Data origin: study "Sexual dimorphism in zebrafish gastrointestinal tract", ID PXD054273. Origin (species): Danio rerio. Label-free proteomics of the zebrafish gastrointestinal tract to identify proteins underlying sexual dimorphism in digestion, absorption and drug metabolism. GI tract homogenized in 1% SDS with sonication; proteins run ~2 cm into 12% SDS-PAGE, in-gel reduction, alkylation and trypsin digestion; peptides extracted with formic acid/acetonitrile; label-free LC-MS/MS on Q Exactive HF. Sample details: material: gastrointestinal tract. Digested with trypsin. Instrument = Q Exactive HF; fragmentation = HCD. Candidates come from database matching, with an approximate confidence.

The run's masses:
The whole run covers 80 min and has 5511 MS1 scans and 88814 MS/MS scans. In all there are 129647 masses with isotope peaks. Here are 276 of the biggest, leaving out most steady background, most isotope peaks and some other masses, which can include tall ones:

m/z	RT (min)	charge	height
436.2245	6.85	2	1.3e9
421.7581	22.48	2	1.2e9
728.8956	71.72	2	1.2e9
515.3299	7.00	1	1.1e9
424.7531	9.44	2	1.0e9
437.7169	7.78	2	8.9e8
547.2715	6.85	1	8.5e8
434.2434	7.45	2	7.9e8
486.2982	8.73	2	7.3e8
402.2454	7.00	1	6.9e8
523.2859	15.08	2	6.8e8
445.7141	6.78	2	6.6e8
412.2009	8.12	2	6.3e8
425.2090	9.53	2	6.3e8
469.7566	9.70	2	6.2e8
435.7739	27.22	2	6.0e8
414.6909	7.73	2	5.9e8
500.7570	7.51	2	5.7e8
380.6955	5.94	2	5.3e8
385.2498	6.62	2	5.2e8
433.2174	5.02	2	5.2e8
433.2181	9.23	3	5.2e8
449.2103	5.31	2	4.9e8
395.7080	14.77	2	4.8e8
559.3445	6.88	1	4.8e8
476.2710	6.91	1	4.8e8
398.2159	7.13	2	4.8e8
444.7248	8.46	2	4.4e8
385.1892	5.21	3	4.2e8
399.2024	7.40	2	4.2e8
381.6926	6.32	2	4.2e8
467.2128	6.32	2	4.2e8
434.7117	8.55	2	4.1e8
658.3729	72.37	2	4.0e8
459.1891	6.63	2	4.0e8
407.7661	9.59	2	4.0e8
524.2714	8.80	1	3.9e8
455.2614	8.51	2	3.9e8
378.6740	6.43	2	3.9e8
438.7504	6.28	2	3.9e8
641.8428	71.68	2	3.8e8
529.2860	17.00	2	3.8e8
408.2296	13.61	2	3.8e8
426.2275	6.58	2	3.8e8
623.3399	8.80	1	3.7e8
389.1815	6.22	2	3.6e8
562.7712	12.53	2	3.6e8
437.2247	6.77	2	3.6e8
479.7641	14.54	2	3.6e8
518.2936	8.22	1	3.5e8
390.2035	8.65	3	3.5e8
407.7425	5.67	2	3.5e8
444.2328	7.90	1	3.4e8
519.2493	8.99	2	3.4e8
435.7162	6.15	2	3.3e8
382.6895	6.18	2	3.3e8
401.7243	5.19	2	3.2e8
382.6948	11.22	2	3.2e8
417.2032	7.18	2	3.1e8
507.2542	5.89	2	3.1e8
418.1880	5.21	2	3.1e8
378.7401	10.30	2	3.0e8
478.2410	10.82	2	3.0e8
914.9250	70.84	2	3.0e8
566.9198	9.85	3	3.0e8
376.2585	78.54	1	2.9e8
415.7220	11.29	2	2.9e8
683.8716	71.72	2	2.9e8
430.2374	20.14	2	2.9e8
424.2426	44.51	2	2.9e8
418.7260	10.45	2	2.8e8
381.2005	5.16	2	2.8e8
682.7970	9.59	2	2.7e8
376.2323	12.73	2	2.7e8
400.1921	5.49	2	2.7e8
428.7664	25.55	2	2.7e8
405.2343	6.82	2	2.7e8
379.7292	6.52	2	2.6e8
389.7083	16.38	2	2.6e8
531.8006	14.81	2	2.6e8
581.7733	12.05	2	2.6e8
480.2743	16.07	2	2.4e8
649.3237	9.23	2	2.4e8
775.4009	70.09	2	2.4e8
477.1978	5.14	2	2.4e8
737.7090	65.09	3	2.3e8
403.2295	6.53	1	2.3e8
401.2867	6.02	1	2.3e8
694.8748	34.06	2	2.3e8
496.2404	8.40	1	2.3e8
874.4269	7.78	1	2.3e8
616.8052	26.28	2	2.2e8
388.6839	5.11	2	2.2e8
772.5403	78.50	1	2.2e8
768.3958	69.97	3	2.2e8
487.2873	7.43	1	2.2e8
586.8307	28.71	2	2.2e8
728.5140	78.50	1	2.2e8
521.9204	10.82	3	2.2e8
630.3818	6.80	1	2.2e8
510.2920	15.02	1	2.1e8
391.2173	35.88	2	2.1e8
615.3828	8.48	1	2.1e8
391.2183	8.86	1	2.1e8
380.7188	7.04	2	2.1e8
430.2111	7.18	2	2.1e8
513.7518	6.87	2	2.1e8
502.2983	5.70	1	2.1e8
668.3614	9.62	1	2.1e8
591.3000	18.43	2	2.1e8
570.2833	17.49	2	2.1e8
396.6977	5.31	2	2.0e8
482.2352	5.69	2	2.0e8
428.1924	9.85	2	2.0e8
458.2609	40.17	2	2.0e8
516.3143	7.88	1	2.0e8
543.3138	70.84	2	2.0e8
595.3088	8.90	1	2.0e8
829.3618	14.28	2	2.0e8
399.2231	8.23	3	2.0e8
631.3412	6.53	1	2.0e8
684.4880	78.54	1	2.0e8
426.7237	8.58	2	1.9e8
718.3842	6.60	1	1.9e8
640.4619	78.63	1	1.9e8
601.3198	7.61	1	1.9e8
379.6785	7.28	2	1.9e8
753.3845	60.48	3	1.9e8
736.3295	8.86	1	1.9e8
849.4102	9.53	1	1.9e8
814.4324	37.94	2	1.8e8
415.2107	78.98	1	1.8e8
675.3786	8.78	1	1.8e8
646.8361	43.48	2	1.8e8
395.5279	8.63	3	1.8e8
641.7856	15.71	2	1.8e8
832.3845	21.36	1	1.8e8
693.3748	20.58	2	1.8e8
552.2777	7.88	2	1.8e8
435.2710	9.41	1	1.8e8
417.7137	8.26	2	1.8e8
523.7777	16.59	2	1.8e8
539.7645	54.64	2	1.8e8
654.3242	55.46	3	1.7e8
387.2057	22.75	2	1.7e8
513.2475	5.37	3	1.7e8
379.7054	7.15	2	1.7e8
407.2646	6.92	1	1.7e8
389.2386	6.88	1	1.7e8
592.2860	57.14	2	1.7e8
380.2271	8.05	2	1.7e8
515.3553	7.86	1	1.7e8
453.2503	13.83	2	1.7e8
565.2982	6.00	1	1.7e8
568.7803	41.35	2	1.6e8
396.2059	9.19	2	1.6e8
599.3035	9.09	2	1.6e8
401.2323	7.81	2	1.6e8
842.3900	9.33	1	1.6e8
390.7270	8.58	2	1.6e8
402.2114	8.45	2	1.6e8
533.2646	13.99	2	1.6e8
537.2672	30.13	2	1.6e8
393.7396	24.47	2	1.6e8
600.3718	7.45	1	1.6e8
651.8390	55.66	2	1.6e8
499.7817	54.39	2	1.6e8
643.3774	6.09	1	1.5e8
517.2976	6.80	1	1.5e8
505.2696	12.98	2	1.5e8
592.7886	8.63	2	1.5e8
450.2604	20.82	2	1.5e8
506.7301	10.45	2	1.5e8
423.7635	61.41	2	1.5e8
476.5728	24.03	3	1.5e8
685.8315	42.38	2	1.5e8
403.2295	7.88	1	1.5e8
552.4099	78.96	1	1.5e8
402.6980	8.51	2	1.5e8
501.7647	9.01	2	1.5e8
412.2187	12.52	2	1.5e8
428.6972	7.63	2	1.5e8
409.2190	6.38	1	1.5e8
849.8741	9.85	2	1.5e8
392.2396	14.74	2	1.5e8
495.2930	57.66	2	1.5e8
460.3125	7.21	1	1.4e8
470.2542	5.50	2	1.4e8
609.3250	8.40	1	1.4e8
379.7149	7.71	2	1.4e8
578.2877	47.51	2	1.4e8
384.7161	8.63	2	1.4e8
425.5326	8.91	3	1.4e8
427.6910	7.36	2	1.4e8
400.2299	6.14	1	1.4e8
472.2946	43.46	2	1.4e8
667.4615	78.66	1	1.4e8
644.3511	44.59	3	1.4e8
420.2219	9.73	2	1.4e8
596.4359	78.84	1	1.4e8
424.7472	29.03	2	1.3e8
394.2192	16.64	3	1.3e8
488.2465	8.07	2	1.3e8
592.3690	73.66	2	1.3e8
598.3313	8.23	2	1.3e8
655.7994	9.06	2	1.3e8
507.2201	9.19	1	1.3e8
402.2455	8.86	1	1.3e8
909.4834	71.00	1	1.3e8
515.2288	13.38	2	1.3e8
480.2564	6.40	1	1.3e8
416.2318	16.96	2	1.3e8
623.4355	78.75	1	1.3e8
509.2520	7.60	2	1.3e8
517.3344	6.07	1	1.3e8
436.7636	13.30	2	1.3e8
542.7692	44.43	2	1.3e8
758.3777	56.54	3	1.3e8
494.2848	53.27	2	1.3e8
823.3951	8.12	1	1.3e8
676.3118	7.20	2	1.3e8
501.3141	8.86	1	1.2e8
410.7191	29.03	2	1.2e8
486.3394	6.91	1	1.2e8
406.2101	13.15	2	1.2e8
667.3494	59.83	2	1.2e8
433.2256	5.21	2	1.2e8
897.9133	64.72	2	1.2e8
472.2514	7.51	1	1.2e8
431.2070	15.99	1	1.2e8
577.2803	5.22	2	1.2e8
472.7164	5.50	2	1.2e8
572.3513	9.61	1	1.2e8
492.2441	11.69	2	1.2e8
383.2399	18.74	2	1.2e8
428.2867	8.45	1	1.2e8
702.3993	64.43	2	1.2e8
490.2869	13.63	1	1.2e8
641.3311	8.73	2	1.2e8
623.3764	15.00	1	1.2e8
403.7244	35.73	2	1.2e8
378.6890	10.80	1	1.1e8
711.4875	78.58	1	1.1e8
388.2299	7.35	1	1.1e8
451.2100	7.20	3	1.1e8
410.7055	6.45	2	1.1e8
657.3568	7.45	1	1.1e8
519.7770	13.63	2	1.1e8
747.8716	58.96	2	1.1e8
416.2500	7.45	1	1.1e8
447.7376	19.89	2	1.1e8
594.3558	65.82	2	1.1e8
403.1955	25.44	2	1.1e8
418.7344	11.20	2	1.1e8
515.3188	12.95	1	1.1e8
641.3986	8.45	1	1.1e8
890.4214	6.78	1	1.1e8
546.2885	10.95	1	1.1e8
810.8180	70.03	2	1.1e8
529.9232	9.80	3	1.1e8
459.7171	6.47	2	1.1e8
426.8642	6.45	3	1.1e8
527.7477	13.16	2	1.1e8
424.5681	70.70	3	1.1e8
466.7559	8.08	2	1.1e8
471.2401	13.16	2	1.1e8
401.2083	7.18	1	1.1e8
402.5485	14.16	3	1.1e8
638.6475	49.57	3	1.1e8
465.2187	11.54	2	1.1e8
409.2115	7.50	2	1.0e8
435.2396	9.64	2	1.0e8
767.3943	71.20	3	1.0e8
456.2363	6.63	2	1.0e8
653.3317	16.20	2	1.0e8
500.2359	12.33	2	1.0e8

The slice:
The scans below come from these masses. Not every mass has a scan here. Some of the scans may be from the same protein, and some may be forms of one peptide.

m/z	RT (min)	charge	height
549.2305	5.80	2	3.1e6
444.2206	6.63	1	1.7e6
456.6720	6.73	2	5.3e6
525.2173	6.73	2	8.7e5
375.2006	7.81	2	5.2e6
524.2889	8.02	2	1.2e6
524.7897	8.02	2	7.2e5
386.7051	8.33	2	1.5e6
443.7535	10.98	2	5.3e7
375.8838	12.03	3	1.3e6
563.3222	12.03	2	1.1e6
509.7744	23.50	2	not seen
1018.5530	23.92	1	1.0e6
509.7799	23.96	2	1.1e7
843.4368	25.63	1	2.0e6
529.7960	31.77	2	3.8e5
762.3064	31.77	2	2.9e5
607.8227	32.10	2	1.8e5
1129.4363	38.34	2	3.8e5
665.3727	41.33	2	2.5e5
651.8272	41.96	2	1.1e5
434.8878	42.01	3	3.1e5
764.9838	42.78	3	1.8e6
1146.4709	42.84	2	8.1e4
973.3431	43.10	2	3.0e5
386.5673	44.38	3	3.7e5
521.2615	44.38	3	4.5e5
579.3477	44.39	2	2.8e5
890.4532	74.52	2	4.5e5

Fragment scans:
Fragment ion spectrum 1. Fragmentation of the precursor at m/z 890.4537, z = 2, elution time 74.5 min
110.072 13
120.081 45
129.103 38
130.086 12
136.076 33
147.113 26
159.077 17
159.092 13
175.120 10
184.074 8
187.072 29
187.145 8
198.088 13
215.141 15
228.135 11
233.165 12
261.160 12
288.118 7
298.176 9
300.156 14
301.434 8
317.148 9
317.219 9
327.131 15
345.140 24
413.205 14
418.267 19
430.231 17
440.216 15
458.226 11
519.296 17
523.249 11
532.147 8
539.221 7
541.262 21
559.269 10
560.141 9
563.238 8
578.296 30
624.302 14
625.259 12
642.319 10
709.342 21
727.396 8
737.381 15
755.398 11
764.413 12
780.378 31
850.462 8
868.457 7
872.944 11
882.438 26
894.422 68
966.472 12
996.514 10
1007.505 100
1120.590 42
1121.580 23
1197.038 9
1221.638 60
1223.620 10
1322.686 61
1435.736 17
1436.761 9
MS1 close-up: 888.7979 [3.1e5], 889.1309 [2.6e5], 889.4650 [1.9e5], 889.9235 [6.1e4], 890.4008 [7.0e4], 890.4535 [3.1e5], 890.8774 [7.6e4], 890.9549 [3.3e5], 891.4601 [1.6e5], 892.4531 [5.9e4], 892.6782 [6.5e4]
Peak labels: y1 +K (147.113), y3 +AV (317.219), y4 +T (418.267), y5 +C[+57.0215] (578.296), y6 +M (709.342), y7 +A (780.378), y8 +N (894.422), y9 +L (1007.505), y10 +L (1120.590), y11 +T (1221.638), y12 +T (1322.686), b2 +GT (159.077), b4 +GE (345.140), b5 +L (458.226), b6 +T (559.269), y1-18 (129.103), y1-17 (130.086), b3-18 (198.088), b4-18 (327.131), b5-18 (440.216), b6-18 (541.262), b8-18 (755.398), a4 (317.148), a5 (430.231), internal-GE (187.072), internal-LT-28 (187.145), internal-LT (215.141), internal-LN (228.135), internal-TGE (288.118), internal-GEL (300.156)
Possible sequences:
1) GTGELTTLLNAMC[+57.0215]TAVK, confident, 99%

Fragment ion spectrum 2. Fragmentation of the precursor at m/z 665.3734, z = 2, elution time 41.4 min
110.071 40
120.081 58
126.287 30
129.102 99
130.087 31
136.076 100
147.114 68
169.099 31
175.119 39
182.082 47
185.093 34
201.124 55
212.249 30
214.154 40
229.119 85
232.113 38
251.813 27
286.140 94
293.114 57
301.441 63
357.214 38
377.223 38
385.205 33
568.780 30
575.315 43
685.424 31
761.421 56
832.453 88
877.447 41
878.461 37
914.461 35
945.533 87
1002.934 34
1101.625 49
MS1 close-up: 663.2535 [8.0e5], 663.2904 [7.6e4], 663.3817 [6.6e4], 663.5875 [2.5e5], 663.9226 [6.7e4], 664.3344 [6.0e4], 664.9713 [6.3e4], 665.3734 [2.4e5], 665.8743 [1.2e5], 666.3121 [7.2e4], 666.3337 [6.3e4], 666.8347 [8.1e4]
Peak labels: y1 +K (147.114), y6 (575.315), y8 +SV (761.421), y9 +A (832.453), y10 +L (945.533), y12 +GV (1101.625), b2 +VE (229.119), b3 +G (286.140), b4 +V (385.205), y1-18 (129.102), y1-17 (130.087), a2 (201.124), a4 (357.214)
Possible sequences:
1) VEGVLASVSGANVK, confident, 99%

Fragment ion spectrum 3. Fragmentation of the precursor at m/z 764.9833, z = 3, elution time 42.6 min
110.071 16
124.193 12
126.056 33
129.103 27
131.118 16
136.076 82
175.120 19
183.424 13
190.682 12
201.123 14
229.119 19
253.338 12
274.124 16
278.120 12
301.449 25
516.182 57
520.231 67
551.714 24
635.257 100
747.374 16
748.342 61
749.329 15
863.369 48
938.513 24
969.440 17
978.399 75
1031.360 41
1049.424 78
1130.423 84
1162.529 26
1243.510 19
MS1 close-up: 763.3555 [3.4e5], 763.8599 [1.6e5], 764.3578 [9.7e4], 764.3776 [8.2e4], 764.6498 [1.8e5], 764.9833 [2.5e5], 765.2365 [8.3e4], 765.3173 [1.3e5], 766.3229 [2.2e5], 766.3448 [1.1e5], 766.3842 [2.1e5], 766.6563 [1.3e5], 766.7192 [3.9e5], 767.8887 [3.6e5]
Peak labels: y1 +R (175.120), y4 +ANC[+57.0215] (520.231), y5 +D (635.257), y6 +L (748.342), y7 +D (863.369), y8 +D (978.399), y9 +A (1049.424), y10 +L (1162.529), b2 +LC[+57.0215] (274.124), b8 (1031.360), b8(2+) (516.182), b9 +V (1130.423), b10 +L (1243.510), internal-EV-28 (201.123), internal-EV (229.119), imm H (110.071)
Possible sequences:
1) LC[+57.0215]EC[+57.0215]SHDEVLADDLDANC[+57.0215]R isolated at M+1, confident, 99%

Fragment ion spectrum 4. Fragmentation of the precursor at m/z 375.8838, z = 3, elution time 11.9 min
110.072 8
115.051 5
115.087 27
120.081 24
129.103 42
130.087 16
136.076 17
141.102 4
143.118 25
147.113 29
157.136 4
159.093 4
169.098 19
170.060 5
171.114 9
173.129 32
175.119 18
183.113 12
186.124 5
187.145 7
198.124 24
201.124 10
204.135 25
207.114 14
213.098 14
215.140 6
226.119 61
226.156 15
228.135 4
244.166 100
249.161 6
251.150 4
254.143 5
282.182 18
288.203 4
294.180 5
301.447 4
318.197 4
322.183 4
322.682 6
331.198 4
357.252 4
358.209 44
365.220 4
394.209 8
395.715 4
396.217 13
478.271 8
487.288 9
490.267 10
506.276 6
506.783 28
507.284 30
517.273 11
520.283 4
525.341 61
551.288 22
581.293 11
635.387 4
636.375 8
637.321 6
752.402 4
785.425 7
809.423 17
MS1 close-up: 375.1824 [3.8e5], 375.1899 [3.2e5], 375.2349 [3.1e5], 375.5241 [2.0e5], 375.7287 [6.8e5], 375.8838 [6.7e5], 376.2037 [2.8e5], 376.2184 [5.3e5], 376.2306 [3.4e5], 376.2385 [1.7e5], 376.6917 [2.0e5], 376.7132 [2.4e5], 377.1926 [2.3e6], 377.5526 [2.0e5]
Peak labels: y1 +K (147.113), y2 +G (204.135), y7 (785.425), y9(2+) +GI (478.271), y10(2+) +G (506.783), b2 +LG (171.114), b3 +G (228.135), b10(2+) (490.267), y1-18 (129.103), y1-17 (130.087), y2-18 (186.124), a2 (143.118), y10(2+) M+1 (507.284)
Possible sequences:
1) LGGIVRPNDGK, confident, 99%

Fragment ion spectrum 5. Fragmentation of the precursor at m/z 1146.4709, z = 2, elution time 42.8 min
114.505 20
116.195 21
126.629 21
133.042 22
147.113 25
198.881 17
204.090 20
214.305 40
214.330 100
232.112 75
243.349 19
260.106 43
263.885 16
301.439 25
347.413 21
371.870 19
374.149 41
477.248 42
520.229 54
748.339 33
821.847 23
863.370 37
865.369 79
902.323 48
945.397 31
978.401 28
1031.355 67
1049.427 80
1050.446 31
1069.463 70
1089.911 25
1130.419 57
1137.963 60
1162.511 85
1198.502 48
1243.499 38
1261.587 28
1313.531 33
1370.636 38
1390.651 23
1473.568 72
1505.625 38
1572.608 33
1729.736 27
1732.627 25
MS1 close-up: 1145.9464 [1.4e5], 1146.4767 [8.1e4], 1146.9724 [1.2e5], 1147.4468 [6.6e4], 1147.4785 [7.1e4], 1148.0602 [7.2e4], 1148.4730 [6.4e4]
Peak labels: y4 (520.229), y6 +LD (748.339), y7 +D (863.370), y8 +D (978.401), y9 +A (1049.427), y10 +L (1162.511), y11 +V (1261.587), y12 +E (1390.651), y13 +D (1505.625), y14(2+) +H (821.847), y15 +S (1729.736), y15(2+) (865.369), y16(2+) +C[+57.0215] (945.397), y18(2+) +C[+57.0215]E (1089.911), b7 (902.323), b8 +E (1031.355), b9 +V (1130.419), b10 +L (1243.499), p-17(2+) (1137.963), imm C(cam) (133.042)
Possible sequences:
1) LC[+57.0215]EC[+57.0215]SHDEVLADDLDANC[+57.0215]R, confident, 99%
Looks chimeric with: C[+57.0215]VNGQC[+57.0215]VC[+57.0215]DEGFGSEDC[+57.0215]GLK (2+), giving y1 (147.113), b2 (260.106), b3 (374.149), y4 (477.248), y10 (1069.463), y11 (1198.502), y12 (1313.531)

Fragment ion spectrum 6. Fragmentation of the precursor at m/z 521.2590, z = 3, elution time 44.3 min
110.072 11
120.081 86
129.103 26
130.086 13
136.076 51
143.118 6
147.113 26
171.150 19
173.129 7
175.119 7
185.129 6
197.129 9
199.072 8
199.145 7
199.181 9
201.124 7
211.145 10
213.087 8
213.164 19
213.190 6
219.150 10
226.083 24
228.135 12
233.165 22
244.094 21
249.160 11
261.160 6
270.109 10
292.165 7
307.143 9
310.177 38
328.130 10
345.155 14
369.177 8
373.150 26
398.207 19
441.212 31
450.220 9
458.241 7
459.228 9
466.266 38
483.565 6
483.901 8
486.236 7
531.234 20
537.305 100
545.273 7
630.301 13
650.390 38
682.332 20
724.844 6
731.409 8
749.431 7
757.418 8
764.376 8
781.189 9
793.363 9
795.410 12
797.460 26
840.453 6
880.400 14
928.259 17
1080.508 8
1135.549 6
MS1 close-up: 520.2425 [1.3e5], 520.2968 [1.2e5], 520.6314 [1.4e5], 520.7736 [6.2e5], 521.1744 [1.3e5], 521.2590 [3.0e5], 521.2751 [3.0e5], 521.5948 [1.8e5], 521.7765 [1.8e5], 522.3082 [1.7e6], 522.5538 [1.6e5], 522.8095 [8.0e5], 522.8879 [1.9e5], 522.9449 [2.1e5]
Peak labels: y1 +K (147.113), y2 +C[+57.0215] (307.143), y4 +SH (531.234), y5 +V (630.301), y6 +Y (793.363), y7 +S (880.400), y9 +SI (1080.508), y13(2+) (724.844), y13(3+) (483.565), b2 +LP (211.145), y1-18 (129.103), y1-17 (130.086), imm H (110.072), imm Y (136.076), y13(3+) M+1 (483.901)
Possible sequences:
1) LPDGVSISYVSHC[+57.0215]K, confident, 99%

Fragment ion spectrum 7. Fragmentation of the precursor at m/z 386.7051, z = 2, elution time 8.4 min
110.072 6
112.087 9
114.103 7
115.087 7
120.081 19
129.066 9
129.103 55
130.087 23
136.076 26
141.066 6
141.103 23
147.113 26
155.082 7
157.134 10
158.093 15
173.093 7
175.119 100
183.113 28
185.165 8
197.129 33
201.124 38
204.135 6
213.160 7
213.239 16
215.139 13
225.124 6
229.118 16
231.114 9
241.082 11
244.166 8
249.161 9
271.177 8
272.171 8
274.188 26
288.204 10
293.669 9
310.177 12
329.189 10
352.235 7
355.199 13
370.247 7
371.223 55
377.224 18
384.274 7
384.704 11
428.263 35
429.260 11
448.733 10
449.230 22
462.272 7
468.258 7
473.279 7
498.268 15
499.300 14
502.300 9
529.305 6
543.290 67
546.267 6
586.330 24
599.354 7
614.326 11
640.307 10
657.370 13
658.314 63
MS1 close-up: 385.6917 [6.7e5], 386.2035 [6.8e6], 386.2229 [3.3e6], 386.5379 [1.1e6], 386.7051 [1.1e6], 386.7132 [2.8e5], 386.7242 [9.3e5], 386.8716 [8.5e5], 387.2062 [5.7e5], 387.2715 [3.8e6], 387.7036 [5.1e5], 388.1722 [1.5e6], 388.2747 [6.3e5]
Peak labels: y1 +R (175.119), y2 +P (272.171), y3 +G (329.189), y5 +RT (586.330), y5(2+) (293.669), y6 +A (657.370), y1-17 (158.093)
Possible sequences:
1) DARTGPR, possible, 50%
2) another sequence or form, possible, 50%

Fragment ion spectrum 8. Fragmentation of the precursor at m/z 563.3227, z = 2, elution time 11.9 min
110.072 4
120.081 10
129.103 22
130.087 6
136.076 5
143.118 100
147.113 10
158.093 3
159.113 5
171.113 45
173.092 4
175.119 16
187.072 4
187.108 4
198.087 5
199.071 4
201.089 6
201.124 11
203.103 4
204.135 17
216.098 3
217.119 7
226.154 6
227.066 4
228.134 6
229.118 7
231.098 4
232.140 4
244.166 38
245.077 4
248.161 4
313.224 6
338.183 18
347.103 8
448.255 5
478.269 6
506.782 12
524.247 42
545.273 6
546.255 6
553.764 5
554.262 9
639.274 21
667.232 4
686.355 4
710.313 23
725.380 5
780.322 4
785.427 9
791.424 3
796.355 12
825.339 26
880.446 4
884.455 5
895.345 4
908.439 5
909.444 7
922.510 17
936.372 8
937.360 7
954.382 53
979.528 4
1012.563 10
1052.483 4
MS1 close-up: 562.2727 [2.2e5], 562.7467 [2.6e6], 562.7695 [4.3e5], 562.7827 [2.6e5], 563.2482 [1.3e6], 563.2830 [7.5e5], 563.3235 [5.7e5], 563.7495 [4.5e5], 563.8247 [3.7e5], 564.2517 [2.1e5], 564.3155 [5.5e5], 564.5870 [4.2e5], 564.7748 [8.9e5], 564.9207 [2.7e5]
Same neutral mass as scan 4, in a different charge state and at about the same time. The peaks in common include scan 4's b2, b3, y1, y2, y7, y9(2+) and y10(2+).
Peak labels: y1 +K (147.113), y2 +G (204.135), y6 (686.355), y7 +V (785.427), y9(2+) +GI (478.269), y10 +G (1012.563), y10(2+) (506.782), b2 +LG (171.113), b3 +G (228.134), b9 (922.510), b10 +G (979.528), y1-18 (129.103), y1-17 (130.087), y2-17 (187.108), a2 (143.118)
Possible sequences:
1) LGGIVRPNDGK, confident, 99%

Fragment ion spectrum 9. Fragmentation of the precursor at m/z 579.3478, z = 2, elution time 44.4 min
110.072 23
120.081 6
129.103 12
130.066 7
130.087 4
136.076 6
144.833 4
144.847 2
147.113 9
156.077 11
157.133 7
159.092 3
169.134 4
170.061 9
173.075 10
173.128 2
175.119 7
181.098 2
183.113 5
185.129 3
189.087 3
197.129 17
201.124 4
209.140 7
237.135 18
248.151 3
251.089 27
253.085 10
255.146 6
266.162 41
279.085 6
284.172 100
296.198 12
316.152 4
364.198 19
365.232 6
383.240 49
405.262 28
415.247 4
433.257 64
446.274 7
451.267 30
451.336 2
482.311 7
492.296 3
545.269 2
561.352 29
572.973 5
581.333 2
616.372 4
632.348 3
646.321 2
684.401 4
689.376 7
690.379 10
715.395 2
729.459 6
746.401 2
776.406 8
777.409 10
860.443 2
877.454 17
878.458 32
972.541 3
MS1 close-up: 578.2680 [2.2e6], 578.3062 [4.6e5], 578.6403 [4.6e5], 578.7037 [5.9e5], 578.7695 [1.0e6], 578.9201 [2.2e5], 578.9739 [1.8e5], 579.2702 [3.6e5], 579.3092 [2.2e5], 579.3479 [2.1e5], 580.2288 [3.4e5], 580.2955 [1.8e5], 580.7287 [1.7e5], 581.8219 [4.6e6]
Peak labels: y1 +R (175.119), y5 (616.372), y6 +I (729.459), y6(2+) (365.232), b2 +LS (201.124), b3 +D (316.152), b9(2+) (492.296), b2-18 (183.113), a2 (173.128)
Possible sequences:
1) LSDIIEAIKR, probable, 90%

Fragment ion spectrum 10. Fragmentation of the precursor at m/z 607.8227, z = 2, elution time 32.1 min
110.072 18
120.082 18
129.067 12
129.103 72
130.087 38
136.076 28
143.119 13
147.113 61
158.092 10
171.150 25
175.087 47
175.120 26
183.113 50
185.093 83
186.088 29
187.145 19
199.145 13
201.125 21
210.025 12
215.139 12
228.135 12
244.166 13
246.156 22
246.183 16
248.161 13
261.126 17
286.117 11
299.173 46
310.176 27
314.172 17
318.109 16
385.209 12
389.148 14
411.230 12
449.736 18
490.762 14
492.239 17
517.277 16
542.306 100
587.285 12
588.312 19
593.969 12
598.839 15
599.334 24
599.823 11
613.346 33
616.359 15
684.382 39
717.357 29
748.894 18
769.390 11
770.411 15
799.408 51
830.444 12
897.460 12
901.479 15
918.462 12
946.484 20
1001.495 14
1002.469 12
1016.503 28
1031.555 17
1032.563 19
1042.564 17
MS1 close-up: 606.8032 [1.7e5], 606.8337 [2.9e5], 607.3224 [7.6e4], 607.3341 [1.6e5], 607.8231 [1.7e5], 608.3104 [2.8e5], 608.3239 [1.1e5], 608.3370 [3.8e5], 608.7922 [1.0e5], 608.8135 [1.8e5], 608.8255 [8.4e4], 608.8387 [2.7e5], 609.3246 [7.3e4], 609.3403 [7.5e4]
Peak labels: y1 +R (175.120), y2 +A (246.156), y5 +GVD (517.277), y6 +A (588.312), y7 +E (717.357), y8 +I (830.444), y9 +A (901.479), y10 +D (1016.503), b2 +VV (199.145), b3 +D (314.172), b4 +A (385.209), y1-17 (158.092), a2 (171.150)
Possible sequences:
1) VVDAIEAGVDAR, confident, 99%

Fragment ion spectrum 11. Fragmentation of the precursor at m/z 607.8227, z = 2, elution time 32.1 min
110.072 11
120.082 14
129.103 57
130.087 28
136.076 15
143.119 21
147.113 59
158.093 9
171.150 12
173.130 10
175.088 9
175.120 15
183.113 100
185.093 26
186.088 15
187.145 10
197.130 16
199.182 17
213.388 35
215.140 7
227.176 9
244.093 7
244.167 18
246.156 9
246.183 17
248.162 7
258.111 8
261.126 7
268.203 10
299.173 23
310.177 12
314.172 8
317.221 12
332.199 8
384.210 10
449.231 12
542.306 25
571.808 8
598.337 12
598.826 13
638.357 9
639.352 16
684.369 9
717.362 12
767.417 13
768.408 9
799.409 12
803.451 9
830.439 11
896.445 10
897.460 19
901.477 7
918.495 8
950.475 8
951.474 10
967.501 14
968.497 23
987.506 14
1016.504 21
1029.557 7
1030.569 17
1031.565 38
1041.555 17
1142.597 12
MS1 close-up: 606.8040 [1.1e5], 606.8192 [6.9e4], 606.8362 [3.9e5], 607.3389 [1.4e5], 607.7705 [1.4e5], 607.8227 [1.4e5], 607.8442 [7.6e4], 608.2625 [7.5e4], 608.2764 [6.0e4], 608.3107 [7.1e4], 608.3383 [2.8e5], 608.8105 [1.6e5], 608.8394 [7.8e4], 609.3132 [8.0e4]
Same precursor as scan 10 and at about the same time. The peaks in common include scan 10's b3, y1, y2, y7, y8, y9 and y10.
Peak labels: y1 +R (175.120), y2 +A (246.156), y7 (717.362), y8 +I (830.439), y9 +A (901.477), y10 +D (1016.504), b3 +VVD (314.172), y1-17 (158.093), b10-18 (951.474), a2 (171.150)
Possible sequences:
1) VVDAIEAGVDAR, probable, 90%

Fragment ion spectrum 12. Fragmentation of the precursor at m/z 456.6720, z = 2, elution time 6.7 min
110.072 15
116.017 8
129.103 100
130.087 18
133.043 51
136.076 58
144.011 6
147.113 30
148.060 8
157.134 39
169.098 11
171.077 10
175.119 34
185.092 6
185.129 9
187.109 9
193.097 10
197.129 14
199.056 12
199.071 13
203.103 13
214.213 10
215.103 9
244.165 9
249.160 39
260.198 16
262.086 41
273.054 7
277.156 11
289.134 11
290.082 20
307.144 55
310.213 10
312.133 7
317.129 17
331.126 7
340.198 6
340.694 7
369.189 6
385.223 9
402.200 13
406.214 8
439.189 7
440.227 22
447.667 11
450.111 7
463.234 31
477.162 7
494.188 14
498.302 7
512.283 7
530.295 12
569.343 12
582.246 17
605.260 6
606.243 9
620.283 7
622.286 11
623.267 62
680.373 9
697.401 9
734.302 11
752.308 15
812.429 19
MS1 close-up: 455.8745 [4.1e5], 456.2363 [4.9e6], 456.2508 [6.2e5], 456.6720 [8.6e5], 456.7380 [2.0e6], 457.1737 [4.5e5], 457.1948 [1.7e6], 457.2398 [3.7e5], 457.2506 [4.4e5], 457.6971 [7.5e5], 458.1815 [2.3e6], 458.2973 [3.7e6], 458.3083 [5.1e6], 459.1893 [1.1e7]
Peak labels: y1 +K (147.113), y2 +C[+57.0215] (307.144), y3 +V (406.214), y4 +G (463.234), y5 +C[+57.0215] (623.267), y5(2+) (312.133), y6 +E (752.308), b2 +C[+57.0215]E (290.082), b3 +C[+57.0215] (450.111), y1-18 (129.103), y1-17 (130.087), y2-18 (289.134), y5-17 (606.243), y6-18 (734.302), a1 (133.043), a2 (262.086), p-18(2+) (447.667), internal-C[+57.0215]GV (317.129), internal-C[+57.0215]GVC[+57.0215] (477.162)
Possible sequences:
1) C[+57.0215]EC[+57.0215]GVC[+57.0215]K, confident, 99%

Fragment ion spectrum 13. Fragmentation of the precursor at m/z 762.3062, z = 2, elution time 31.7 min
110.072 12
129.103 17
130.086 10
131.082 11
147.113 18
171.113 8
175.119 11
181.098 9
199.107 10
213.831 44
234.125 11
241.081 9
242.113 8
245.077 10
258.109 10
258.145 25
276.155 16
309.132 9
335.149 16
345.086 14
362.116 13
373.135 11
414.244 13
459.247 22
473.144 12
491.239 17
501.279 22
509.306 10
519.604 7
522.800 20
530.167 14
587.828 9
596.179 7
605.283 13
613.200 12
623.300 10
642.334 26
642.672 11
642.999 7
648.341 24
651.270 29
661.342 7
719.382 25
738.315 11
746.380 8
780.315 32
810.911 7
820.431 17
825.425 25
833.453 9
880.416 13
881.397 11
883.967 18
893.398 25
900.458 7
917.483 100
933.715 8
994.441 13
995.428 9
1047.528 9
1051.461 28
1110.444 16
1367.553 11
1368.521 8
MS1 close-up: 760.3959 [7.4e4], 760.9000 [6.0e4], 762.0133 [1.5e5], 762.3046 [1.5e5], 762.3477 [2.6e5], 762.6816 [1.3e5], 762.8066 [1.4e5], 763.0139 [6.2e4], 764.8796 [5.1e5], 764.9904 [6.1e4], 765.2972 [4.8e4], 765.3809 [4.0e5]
Peak labels: y1 +R (175.119), y2 +C[+57.0215] (335.149), y4 +GV (491.239), y5 +C[+57.0215] (651.270), y6 +E (780.315), y7 +L (893.398), y8 +T (994.441), y9 +G (1051.461), b4 (345.086), b5 +Q (473.144), b6 +G (530.167), b7-18 (613.200)
Possible sequences:
1) C[+39.9949]SGGQGTLEC[+57.0215]GVC[+57.0215]R, likely, 70%
2) another sequence or form, unlikely, 30%

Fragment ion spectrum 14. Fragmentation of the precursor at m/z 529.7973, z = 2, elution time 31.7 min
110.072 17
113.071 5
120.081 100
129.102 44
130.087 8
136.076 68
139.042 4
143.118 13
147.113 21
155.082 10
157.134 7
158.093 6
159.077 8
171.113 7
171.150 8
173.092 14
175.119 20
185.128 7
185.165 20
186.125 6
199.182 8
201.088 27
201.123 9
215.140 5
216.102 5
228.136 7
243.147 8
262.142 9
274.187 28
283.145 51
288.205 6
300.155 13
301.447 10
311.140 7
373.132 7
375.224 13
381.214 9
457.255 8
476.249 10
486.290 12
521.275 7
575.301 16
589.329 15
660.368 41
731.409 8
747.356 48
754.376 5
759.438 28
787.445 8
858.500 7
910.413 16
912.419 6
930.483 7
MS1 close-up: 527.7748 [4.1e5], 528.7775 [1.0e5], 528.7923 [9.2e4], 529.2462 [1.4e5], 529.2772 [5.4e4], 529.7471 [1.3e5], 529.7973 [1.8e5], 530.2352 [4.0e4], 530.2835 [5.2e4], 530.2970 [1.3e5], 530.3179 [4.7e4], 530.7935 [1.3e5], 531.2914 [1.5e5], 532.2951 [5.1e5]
Peak labels: y1 +R (175.119), y2 +V (274.187), y4 +SD (476.249), y5 +I (589.329), y6 +A (660.368), y7 +V (759.438), y8 +V (858.500), b2 +EA (201.088), b3 +V (300.155), y1-17 (158.093), b4-18 (381.214), a2 (173.092)
Possible sequences:
1) EAVVAISDVR, confident, 99%

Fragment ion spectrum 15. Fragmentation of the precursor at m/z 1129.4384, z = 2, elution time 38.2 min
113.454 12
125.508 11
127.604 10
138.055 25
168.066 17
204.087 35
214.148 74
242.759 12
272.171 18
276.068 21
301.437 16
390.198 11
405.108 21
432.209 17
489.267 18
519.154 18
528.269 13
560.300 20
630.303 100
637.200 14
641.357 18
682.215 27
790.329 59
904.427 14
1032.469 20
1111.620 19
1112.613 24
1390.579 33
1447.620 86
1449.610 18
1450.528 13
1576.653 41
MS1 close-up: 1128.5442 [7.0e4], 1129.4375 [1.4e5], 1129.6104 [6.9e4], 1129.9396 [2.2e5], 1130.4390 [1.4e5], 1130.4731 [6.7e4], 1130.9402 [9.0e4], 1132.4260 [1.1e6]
Peak labels: y2 +PR (272.171), y3 +C[+57.0215] (432.209), y5 +PT (630.303), y6 +C[+57.0215] (790.329), y8 +EI (1032.469), y11 +PTC[+57.0215] (1390.579), y12 +G (1447.620), y13 +E (1576.653), b2 +C[+57.0215]D (276.068), b3 +E (405.108), b4 +N (519.154), b5 +Y (682.215), b12-18 (1450.528)
Possible sequences:
1) C[+57.0215]DENYEGPTC[+57.0215]EIC[+57.0215]PTC[+57.0215]PR, confident, 99%

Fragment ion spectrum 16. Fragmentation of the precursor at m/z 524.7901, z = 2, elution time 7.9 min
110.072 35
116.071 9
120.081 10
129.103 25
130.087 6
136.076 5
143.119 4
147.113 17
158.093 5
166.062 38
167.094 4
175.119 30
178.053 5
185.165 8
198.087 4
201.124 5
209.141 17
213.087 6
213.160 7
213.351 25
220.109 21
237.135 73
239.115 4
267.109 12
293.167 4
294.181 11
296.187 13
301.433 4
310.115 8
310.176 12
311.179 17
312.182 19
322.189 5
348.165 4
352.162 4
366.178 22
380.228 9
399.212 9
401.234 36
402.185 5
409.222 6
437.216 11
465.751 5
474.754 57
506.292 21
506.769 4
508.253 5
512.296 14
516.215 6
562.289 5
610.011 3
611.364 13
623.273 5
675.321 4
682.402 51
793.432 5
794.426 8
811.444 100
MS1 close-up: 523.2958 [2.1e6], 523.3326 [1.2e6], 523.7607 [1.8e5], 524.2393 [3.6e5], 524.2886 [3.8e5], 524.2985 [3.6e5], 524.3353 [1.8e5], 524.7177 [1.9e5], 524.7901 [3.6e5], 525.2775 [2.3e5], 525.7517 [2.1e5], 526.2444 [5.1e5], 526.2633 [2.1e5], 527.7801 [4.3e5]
Peak labels: y1 +R (175.119), y2 +H (312.182), y3 +S (399.212), y4 +L (512.296), y5 +V (611.364), y6 +A (682.402), y7 +E (811.444), y8(2+) +H (474.754), b2 +VH (237.135), b3 +E (366.178), b4 +A (437.216), y1-17 (158.093), y7-18 (793.432), y8-18(2+) (465.751), b3-18 (348.165), a2 (209.141), a4 (409.222), internal-VL-28 (185.165), internal-LS (201.124), internal-VL (213.160), internal-HE-28 (239.115), internal-HE (267.109), imm H (110.072)
Possible sequences:
1) VHEAVLSHR isolated at M+1, confident, 99%

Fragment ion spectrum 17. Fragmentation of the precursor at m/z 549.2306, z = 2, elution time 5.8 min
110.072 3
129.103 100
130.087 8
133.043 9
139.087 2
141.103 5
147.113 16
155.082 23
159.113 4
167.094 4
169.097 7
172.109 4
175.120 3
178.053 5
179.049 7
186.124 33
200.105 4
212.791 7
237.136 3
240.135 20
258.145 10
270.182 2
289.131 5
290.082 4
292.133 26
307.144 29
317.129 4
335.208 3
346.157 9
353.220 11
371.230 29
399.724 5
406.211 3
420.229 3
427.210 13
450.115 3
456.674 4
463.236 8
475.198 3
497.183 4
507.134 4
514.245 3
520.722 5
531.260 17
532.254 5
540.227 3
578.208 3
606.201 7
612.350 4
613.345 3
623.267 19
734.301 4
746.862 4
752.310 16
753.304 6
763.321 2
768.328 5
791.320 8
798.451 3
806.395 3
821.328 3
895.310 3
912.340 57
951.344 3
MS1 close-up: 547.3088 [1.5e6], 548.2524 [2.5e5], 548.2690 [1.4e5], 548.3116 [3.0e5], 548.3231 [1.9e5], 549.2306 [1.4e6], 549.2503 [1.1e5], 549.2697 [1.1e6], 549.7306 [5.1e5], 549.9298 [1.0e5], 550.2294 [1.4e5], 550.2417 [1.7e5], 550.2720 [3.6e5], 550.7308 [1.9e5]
Against scan 12, the neutral mass is about 185.12 Da heavier. The peaks in common include that scan's y1, y2, y3, y4, y5 and y6. Shifted by that mass: scan 12's b2 to 475.198 (b4 here).
Peak labels: y1 +K (147.113), y2 +C[+57.0215] (307.144), y3 +V (406.211), y4 +G (463.236), y5 +C[+57.0215] (623.267), y6 +E (752.310), y7 +C[+57.0215] (912.340), y7(2+) (456.674), y8(2+) +K (520.722), b2 +GK (186.124), b3 +C[+57.0215] (346.157), b4 +E (475.198), b7 +C[+57.0215]GV (791.320), b8 +C[+57.0215] (951.344), y1-18 (129.103), y1-17 (130.087), y2-18 (289.131), y6-18 (734.301), y7-17 (895.310), b2-17 (169.097), a7 (763.321), p-18(2+) (540.227), internal-C[+57.0215]GV (317.129), internal-C[+57.0215]EC[+57.0215] (450.115), internal-C[+57.0215]EC[+57.0215]G (507.134), internal-KC[+57.0215]EC[+57.0215] (578.208), imm C(cam) (133.043)
Possible sequences:
1) GKC[+57.0215]EC[+57.0215]GVC[+57.0215]K, confident, 99%

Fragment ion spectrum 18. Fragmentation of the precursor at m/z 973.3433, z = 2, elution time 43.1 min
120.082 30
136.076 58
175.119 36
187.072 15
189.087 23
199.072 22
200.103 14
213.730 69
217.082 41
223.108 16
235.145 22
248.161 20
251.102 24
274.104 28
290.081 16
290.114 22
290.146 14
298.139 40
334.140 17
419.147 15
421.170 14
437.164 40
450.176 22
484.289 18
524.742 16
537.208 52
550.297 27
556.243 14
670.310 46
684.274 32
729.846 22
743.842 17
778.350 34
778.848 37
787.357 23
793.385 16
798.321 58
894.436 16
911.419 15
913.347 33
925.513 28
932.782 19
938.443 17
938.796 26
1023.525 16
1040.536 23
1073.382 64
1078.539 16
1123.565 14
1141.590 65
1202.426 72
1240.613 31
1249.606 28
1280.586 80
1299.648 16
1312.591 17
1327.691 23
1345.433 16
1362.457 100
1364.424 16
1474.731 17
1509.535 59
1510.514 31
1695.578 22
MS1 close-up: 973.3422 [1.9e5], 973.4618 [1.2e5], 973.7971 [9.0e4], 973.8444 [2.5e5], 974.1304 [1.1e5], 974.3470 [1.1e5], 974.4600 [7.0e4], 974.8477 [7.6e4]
Peak labels: y1 +R (175.119), y2 +D (290.146), y3 +C[+57.0215] (450.176), y4 +S (537.208), y5 +F (684.274), y6 +N (798.321), y7 +D (913.347), y8 +C[+57.0215] (1073.382), y9 +E (1202.426), y10 +C[+57.0215] (1362.457), y11 +F (1509.535), y13 +GE (1695.578), b2 +YS (251.102), b4 +GE (437.164), y10-17 (1345.433), b3-18 (290.114), a2 (223.108), internal-GE (187.072), internal-SGE (274.104), internal-C[+57.0215]E (290.081), internal-GEF (334.140), internal-SGEF (421.170), imm F (120.082), imm Y (136.076)
Possible sequences:
1) YSGEFC[+57.0215]EC[+57.0215]DNFSC[+57.0215]DR, confident, 99%

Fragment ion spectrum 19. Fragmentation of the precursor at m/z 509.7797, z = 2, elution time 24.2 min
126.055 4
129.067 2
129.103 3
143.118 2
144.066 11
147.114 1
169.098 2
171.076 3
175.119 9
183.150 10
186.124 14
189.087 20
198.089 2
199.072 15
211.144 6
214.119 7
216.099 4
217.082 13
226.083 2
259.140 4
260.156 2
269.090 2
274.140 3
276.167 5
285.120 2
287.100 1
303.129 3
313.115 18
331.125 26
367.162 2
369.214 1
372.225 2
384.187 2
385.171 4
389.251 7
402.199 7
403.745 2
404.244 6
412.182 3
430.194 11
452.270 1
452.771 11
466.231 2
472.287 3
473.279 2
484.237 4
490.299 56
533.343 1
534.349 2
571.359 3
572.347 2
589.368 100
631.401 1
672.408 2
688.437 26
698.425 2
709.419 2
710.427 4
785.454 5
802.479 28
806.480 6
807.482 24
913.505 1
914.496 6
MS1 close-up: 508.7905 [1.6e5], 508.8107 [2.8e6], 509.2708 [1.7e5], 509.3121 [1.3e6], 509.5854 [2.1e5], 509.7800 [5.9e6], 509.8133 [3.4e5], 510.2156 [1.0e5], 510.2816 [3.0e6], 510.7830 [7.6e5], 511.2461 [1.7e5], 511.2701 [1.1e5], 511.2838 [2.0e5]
Peak labels: y1 +R (175.119), y2 +T (276.167), y3 +L (389.251), y4 +T (490.299), y5 +V (589.368), y6 +V (688.437), y7 +N (802.479), y8(2+) +T (452.270), b2 +DT (217.082), b3 +N (331.125), b4 +V (430.194), y2-17 (259.140), y3-17 (372.225), y4-18 (472.287), y5-18 (571.359), y5-17 (572.347), y7-17 (785.454), b2-18 (199.072), b3-18 (313.115), b4-18 (412.182), a2 (189.087), a3 (303.129), a4 (402.199), internal-NV-28 (186.124), internal-TN-18 (198.089), internal-NV (214.119), internal-TN (216.099)
Possible sequences:
1) DTNVVTLTR, confident, 99%

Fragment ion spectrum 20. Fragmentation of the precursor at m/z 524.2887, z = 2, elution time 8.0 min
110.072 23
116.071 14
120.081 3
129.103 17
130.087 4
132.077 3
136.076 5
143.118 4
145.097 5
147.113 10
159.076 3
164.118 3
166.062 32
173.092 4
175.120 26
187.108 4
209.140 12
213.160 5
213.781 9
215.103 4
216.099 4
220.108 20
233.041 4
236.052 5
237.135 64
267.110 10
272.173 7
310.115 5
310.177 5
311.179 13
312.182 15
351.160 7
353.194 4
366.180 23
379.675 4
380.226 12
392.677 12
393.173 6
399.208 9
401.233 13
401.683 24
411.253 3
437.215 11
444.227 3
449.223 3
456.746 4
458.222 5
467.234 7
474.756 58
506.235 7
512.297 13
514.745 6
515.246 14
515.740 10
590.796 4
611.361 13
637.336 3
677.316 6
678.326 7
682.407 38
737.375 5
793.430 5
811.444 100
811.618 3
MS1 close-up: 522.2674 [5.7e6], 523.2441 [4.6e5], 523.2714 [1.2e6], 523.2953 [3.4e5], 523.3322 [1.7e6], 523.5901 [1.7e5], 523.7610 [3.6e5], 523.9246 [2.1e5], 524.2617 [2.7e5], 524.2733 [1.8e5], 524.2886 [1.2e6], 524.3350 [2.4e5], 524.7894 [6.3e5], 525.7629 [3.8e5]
Peak labels: y1 +R (175.120), y2 +H (312.182), y3 +S (399.208), y4 +L (512.297), y5 +V (611.361), y6 +A (682.407), y7 +E (811.444), y8(2+) +H (474.756), b2 +VH (237.135), b3 +E (366.180), b4 +A (437.215), y7-18 (793.430), a2 (209.140), internal-VL (213.160), internal-HE (267.110), imm H (110.072)
Possible sequences:
1) VHEAVLSHR, confident, 99%

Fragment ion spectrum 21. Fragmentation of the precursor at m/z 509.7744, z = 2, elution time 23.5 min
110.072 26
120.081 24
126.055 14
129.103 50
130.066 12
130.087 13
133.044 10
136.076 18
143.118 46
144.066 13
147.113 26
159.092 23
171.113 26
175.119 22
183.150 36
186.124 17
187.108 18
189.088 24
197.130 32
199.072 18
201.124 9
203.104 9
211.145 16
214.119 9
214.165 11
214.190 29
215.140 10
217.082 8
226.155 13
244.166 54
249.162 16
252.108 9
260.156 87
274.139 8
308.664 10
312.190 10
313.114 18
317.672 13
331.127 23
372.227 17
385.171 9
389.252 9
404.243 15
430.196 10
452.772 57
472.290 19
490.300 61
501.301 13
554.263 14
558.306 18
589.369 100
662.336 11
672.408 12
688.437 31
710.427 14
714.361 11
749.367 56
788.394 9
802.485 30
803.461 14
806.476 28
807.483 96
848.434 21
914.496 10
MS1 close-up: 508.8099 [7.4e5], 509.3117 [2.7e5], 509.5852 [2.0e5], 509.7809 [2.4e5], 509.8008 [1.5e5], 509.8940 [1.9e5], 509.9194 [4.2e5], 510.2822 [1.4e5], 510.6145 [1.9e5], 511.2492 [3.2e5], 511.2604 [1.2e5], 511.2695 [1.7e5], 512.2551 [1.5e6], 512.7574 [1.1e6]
Same precursor as scan 19. The peaks in common include scan 19's b3, b4, y1, y3, y4, y5, y6 and y7.
Peak labels: y1 +R (175.119), y3 +LT (389.252), y4 +T (490.300), y5 +V (589.369), y6 +V (688.437), y7 +N (802.485), b2 +DT (217.082), b3 +N (331.127), b4 +V (430.196), y3-17 (372.227), y4-18 (472.290), b2-18 (199.072), b3-18 (313.114), a2 (189.088)
Possible sequences:
1) DTNVVTLTR, probable, 90%

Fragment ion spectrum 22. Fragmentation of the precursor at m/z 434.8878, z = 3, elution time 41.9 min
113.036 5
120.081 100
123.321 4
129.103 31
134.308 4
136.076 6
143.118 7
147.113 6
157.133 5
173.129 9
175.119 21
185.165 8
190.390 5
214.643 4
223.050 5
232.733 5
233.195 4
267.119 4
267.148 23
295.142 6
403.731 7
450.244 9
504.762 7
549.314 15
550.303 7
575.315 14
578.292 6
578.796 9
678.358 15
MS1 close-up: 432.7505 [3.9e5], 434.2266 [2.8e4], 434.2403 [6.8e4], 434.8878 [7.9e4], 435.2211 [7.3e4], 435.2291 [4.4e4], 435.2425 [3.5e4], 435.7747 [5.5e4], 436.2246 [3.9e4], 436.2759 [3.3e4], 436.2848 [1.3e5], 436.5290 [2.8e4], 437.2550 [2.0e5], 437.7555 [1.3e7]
Peak labels: y1 +R (175.119), y3 +FQ (450.244), y4 +V (549.314), y5 +E (678.358), y6(2+) +K (403.731), y8(2+) +SD (504.762), y9(2+) +F (578.292), b2 +FF (295.142), a2 (267.148), imm F (120.081)
Possible sequences:
1) FFSDKEVFQR, confident, 99%

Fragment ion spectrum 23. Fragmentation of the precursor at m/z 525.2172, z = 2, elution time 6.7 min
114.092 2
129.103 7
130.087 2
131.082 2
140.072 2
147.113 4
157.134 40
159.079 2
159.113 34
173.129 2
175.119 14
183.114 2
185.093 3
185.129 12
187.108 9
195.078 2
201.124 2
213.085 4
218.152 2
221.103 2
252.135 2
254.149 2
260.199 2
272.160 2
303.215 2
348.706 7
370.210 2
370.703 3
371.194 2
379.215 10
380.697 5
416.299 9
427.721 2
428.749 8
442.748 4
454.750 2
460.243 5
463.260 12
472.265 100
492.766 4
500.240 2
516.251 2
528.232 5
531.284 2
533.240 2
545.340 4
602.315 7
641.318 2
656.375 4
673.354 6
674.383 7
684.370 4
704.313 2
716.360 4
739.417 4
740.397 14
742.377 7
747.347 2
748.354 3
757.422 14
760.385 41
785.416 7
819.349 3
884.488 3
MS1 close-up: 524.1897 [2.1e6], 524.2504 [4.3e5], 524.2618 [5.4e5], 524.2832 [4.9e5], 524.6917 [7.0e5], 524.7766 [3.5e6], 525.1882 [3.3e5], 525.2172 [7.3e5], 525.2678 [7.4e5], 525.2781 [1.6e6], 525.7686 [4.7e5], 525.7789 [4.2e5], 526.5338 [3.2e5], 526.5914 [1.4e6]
Peak labels: y1 +K (147.113), y4 +PSE (460.243), y6 +DE (704.313), y7 +D (819.349), y1-18 (129.103), y1-17 (130.087), b2-18 (213.085)
Possible sequences:
1) ETDDEPSEK, probable, 90%

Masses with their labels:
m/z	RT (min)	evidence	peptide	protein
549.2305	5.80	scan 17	GKC[+57.0215]EC[+57.0215]GVC[+57.0215]K	itgb1b.1
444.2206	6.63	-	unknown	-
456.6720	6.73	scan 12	C[+57.0215]EC[+57.0215]GVC[+57.0215]K	itgb1b.1
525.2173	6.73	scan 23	ETDDEPSEK	fbp1b
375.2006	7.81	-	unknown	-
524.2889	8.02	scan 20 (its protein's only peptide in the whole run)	VHEAVLSHR	Glycerol kinase isoform X1 (A0AC58J5W5) (rests on one peptide)
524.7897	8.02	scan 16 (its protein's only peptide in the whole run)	VHEAVLSHR isolated at M+1	Glycerol kinase isoform X1 (A0AC58J5W5) (rests on one peptide)
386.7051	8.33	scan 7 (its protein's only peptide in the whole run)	DARTGPR (uncertain)	alkbh2, if the peptide is right (rests on one peptide)
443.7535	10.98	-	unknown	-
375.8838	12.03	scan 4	LGGIVRPNDGK	itgb1b.1
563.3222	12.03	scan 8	LGGIVRPNDGK	itgb1b.1
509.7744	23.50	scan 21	DTNVVTLTR	fbp1b
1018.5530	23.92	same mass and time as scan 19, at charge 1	DTNVVTLTR	fbp1b
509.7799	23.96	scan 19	DTNVVTLTR	fbp1b
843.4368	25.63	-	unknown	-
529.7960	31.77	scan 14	EAVVAISDVR	adpgk
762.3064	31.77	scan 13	C[+39.9949]SGGQGTLEC[+57.0215]GVC[+57.0215]R (uncertain)	itgb1b.1, if the peptide is right
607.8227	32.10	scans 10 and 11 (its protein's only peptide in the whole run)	VVDAIEAGVDAR	kcnk4a (rests on one peptide)
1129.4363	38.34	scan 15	C[+57.0215]DENYEGPTC[+57.0215]EIC[+57.0215]PTC[+57.0215]PR	itgb1b.1
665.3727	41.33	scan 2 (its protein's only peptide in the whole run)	VEGVLASVSGANVK	sbno1 (rests on one peptide)
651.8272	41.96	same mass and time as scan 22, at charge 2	FFSDKEVFQR	adpgk
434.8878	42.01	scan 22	FFSDKEVFQR	adpgk
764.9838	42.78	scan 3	LC[+57.0215]EC[+57.0215]SHDEVLADDLDANC[+57.0215]R isolated at M+1	itgb1b.1
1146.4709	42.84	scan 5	LC[+57.0215]EC[+57.0215]SHDEVLADDLDANC[+57.0215]R	itgb1b.1
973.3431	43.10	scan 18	YSGEFC[+57.0215]EC[+57.0215]DNFSC[+57.0215]DR	itgb1b.1
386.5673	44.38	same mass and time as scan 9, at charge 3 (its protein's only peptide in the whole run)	LSDIIEAIKR	si:dkey-28n18.9 (rests on one peptide)
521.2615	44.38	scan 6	LPDGVSISYVSHC[+57.0215]K	itgb1b.1
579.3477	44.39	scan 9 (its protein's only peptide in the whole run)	LSDIIEAIKR	si:dkey-28n18.9 (rests on one peptide)
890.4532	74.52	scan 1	GTGELTTLLNAMC[+57.0215]TAVK	a variant or close relative of fbp1b

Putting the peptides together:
- Scans 1, 19, 21 and 23: 3 peptides of Fructose-1,6-bisphosphatase 1 (fbp1b, Q7T337) or of its close relatives.
- Scans 3, 4, 5, 6, 8, 12, 15, 17 and 18: 7 peptides of Integrin beta (itgb1b.1, B3DIV2). These scans cover residues 283-293, 382-395, 493-511, 542-556 and 605-631 of its 787 residues. Scan 13 may belong here too.
- Scans 14 and 22: 2 peptides of ADP-dependent glucokinase isoform X1 (adpgk, A0AC58IVE4). These scans cover residues 132-141 and 280-289 of its 498 residues.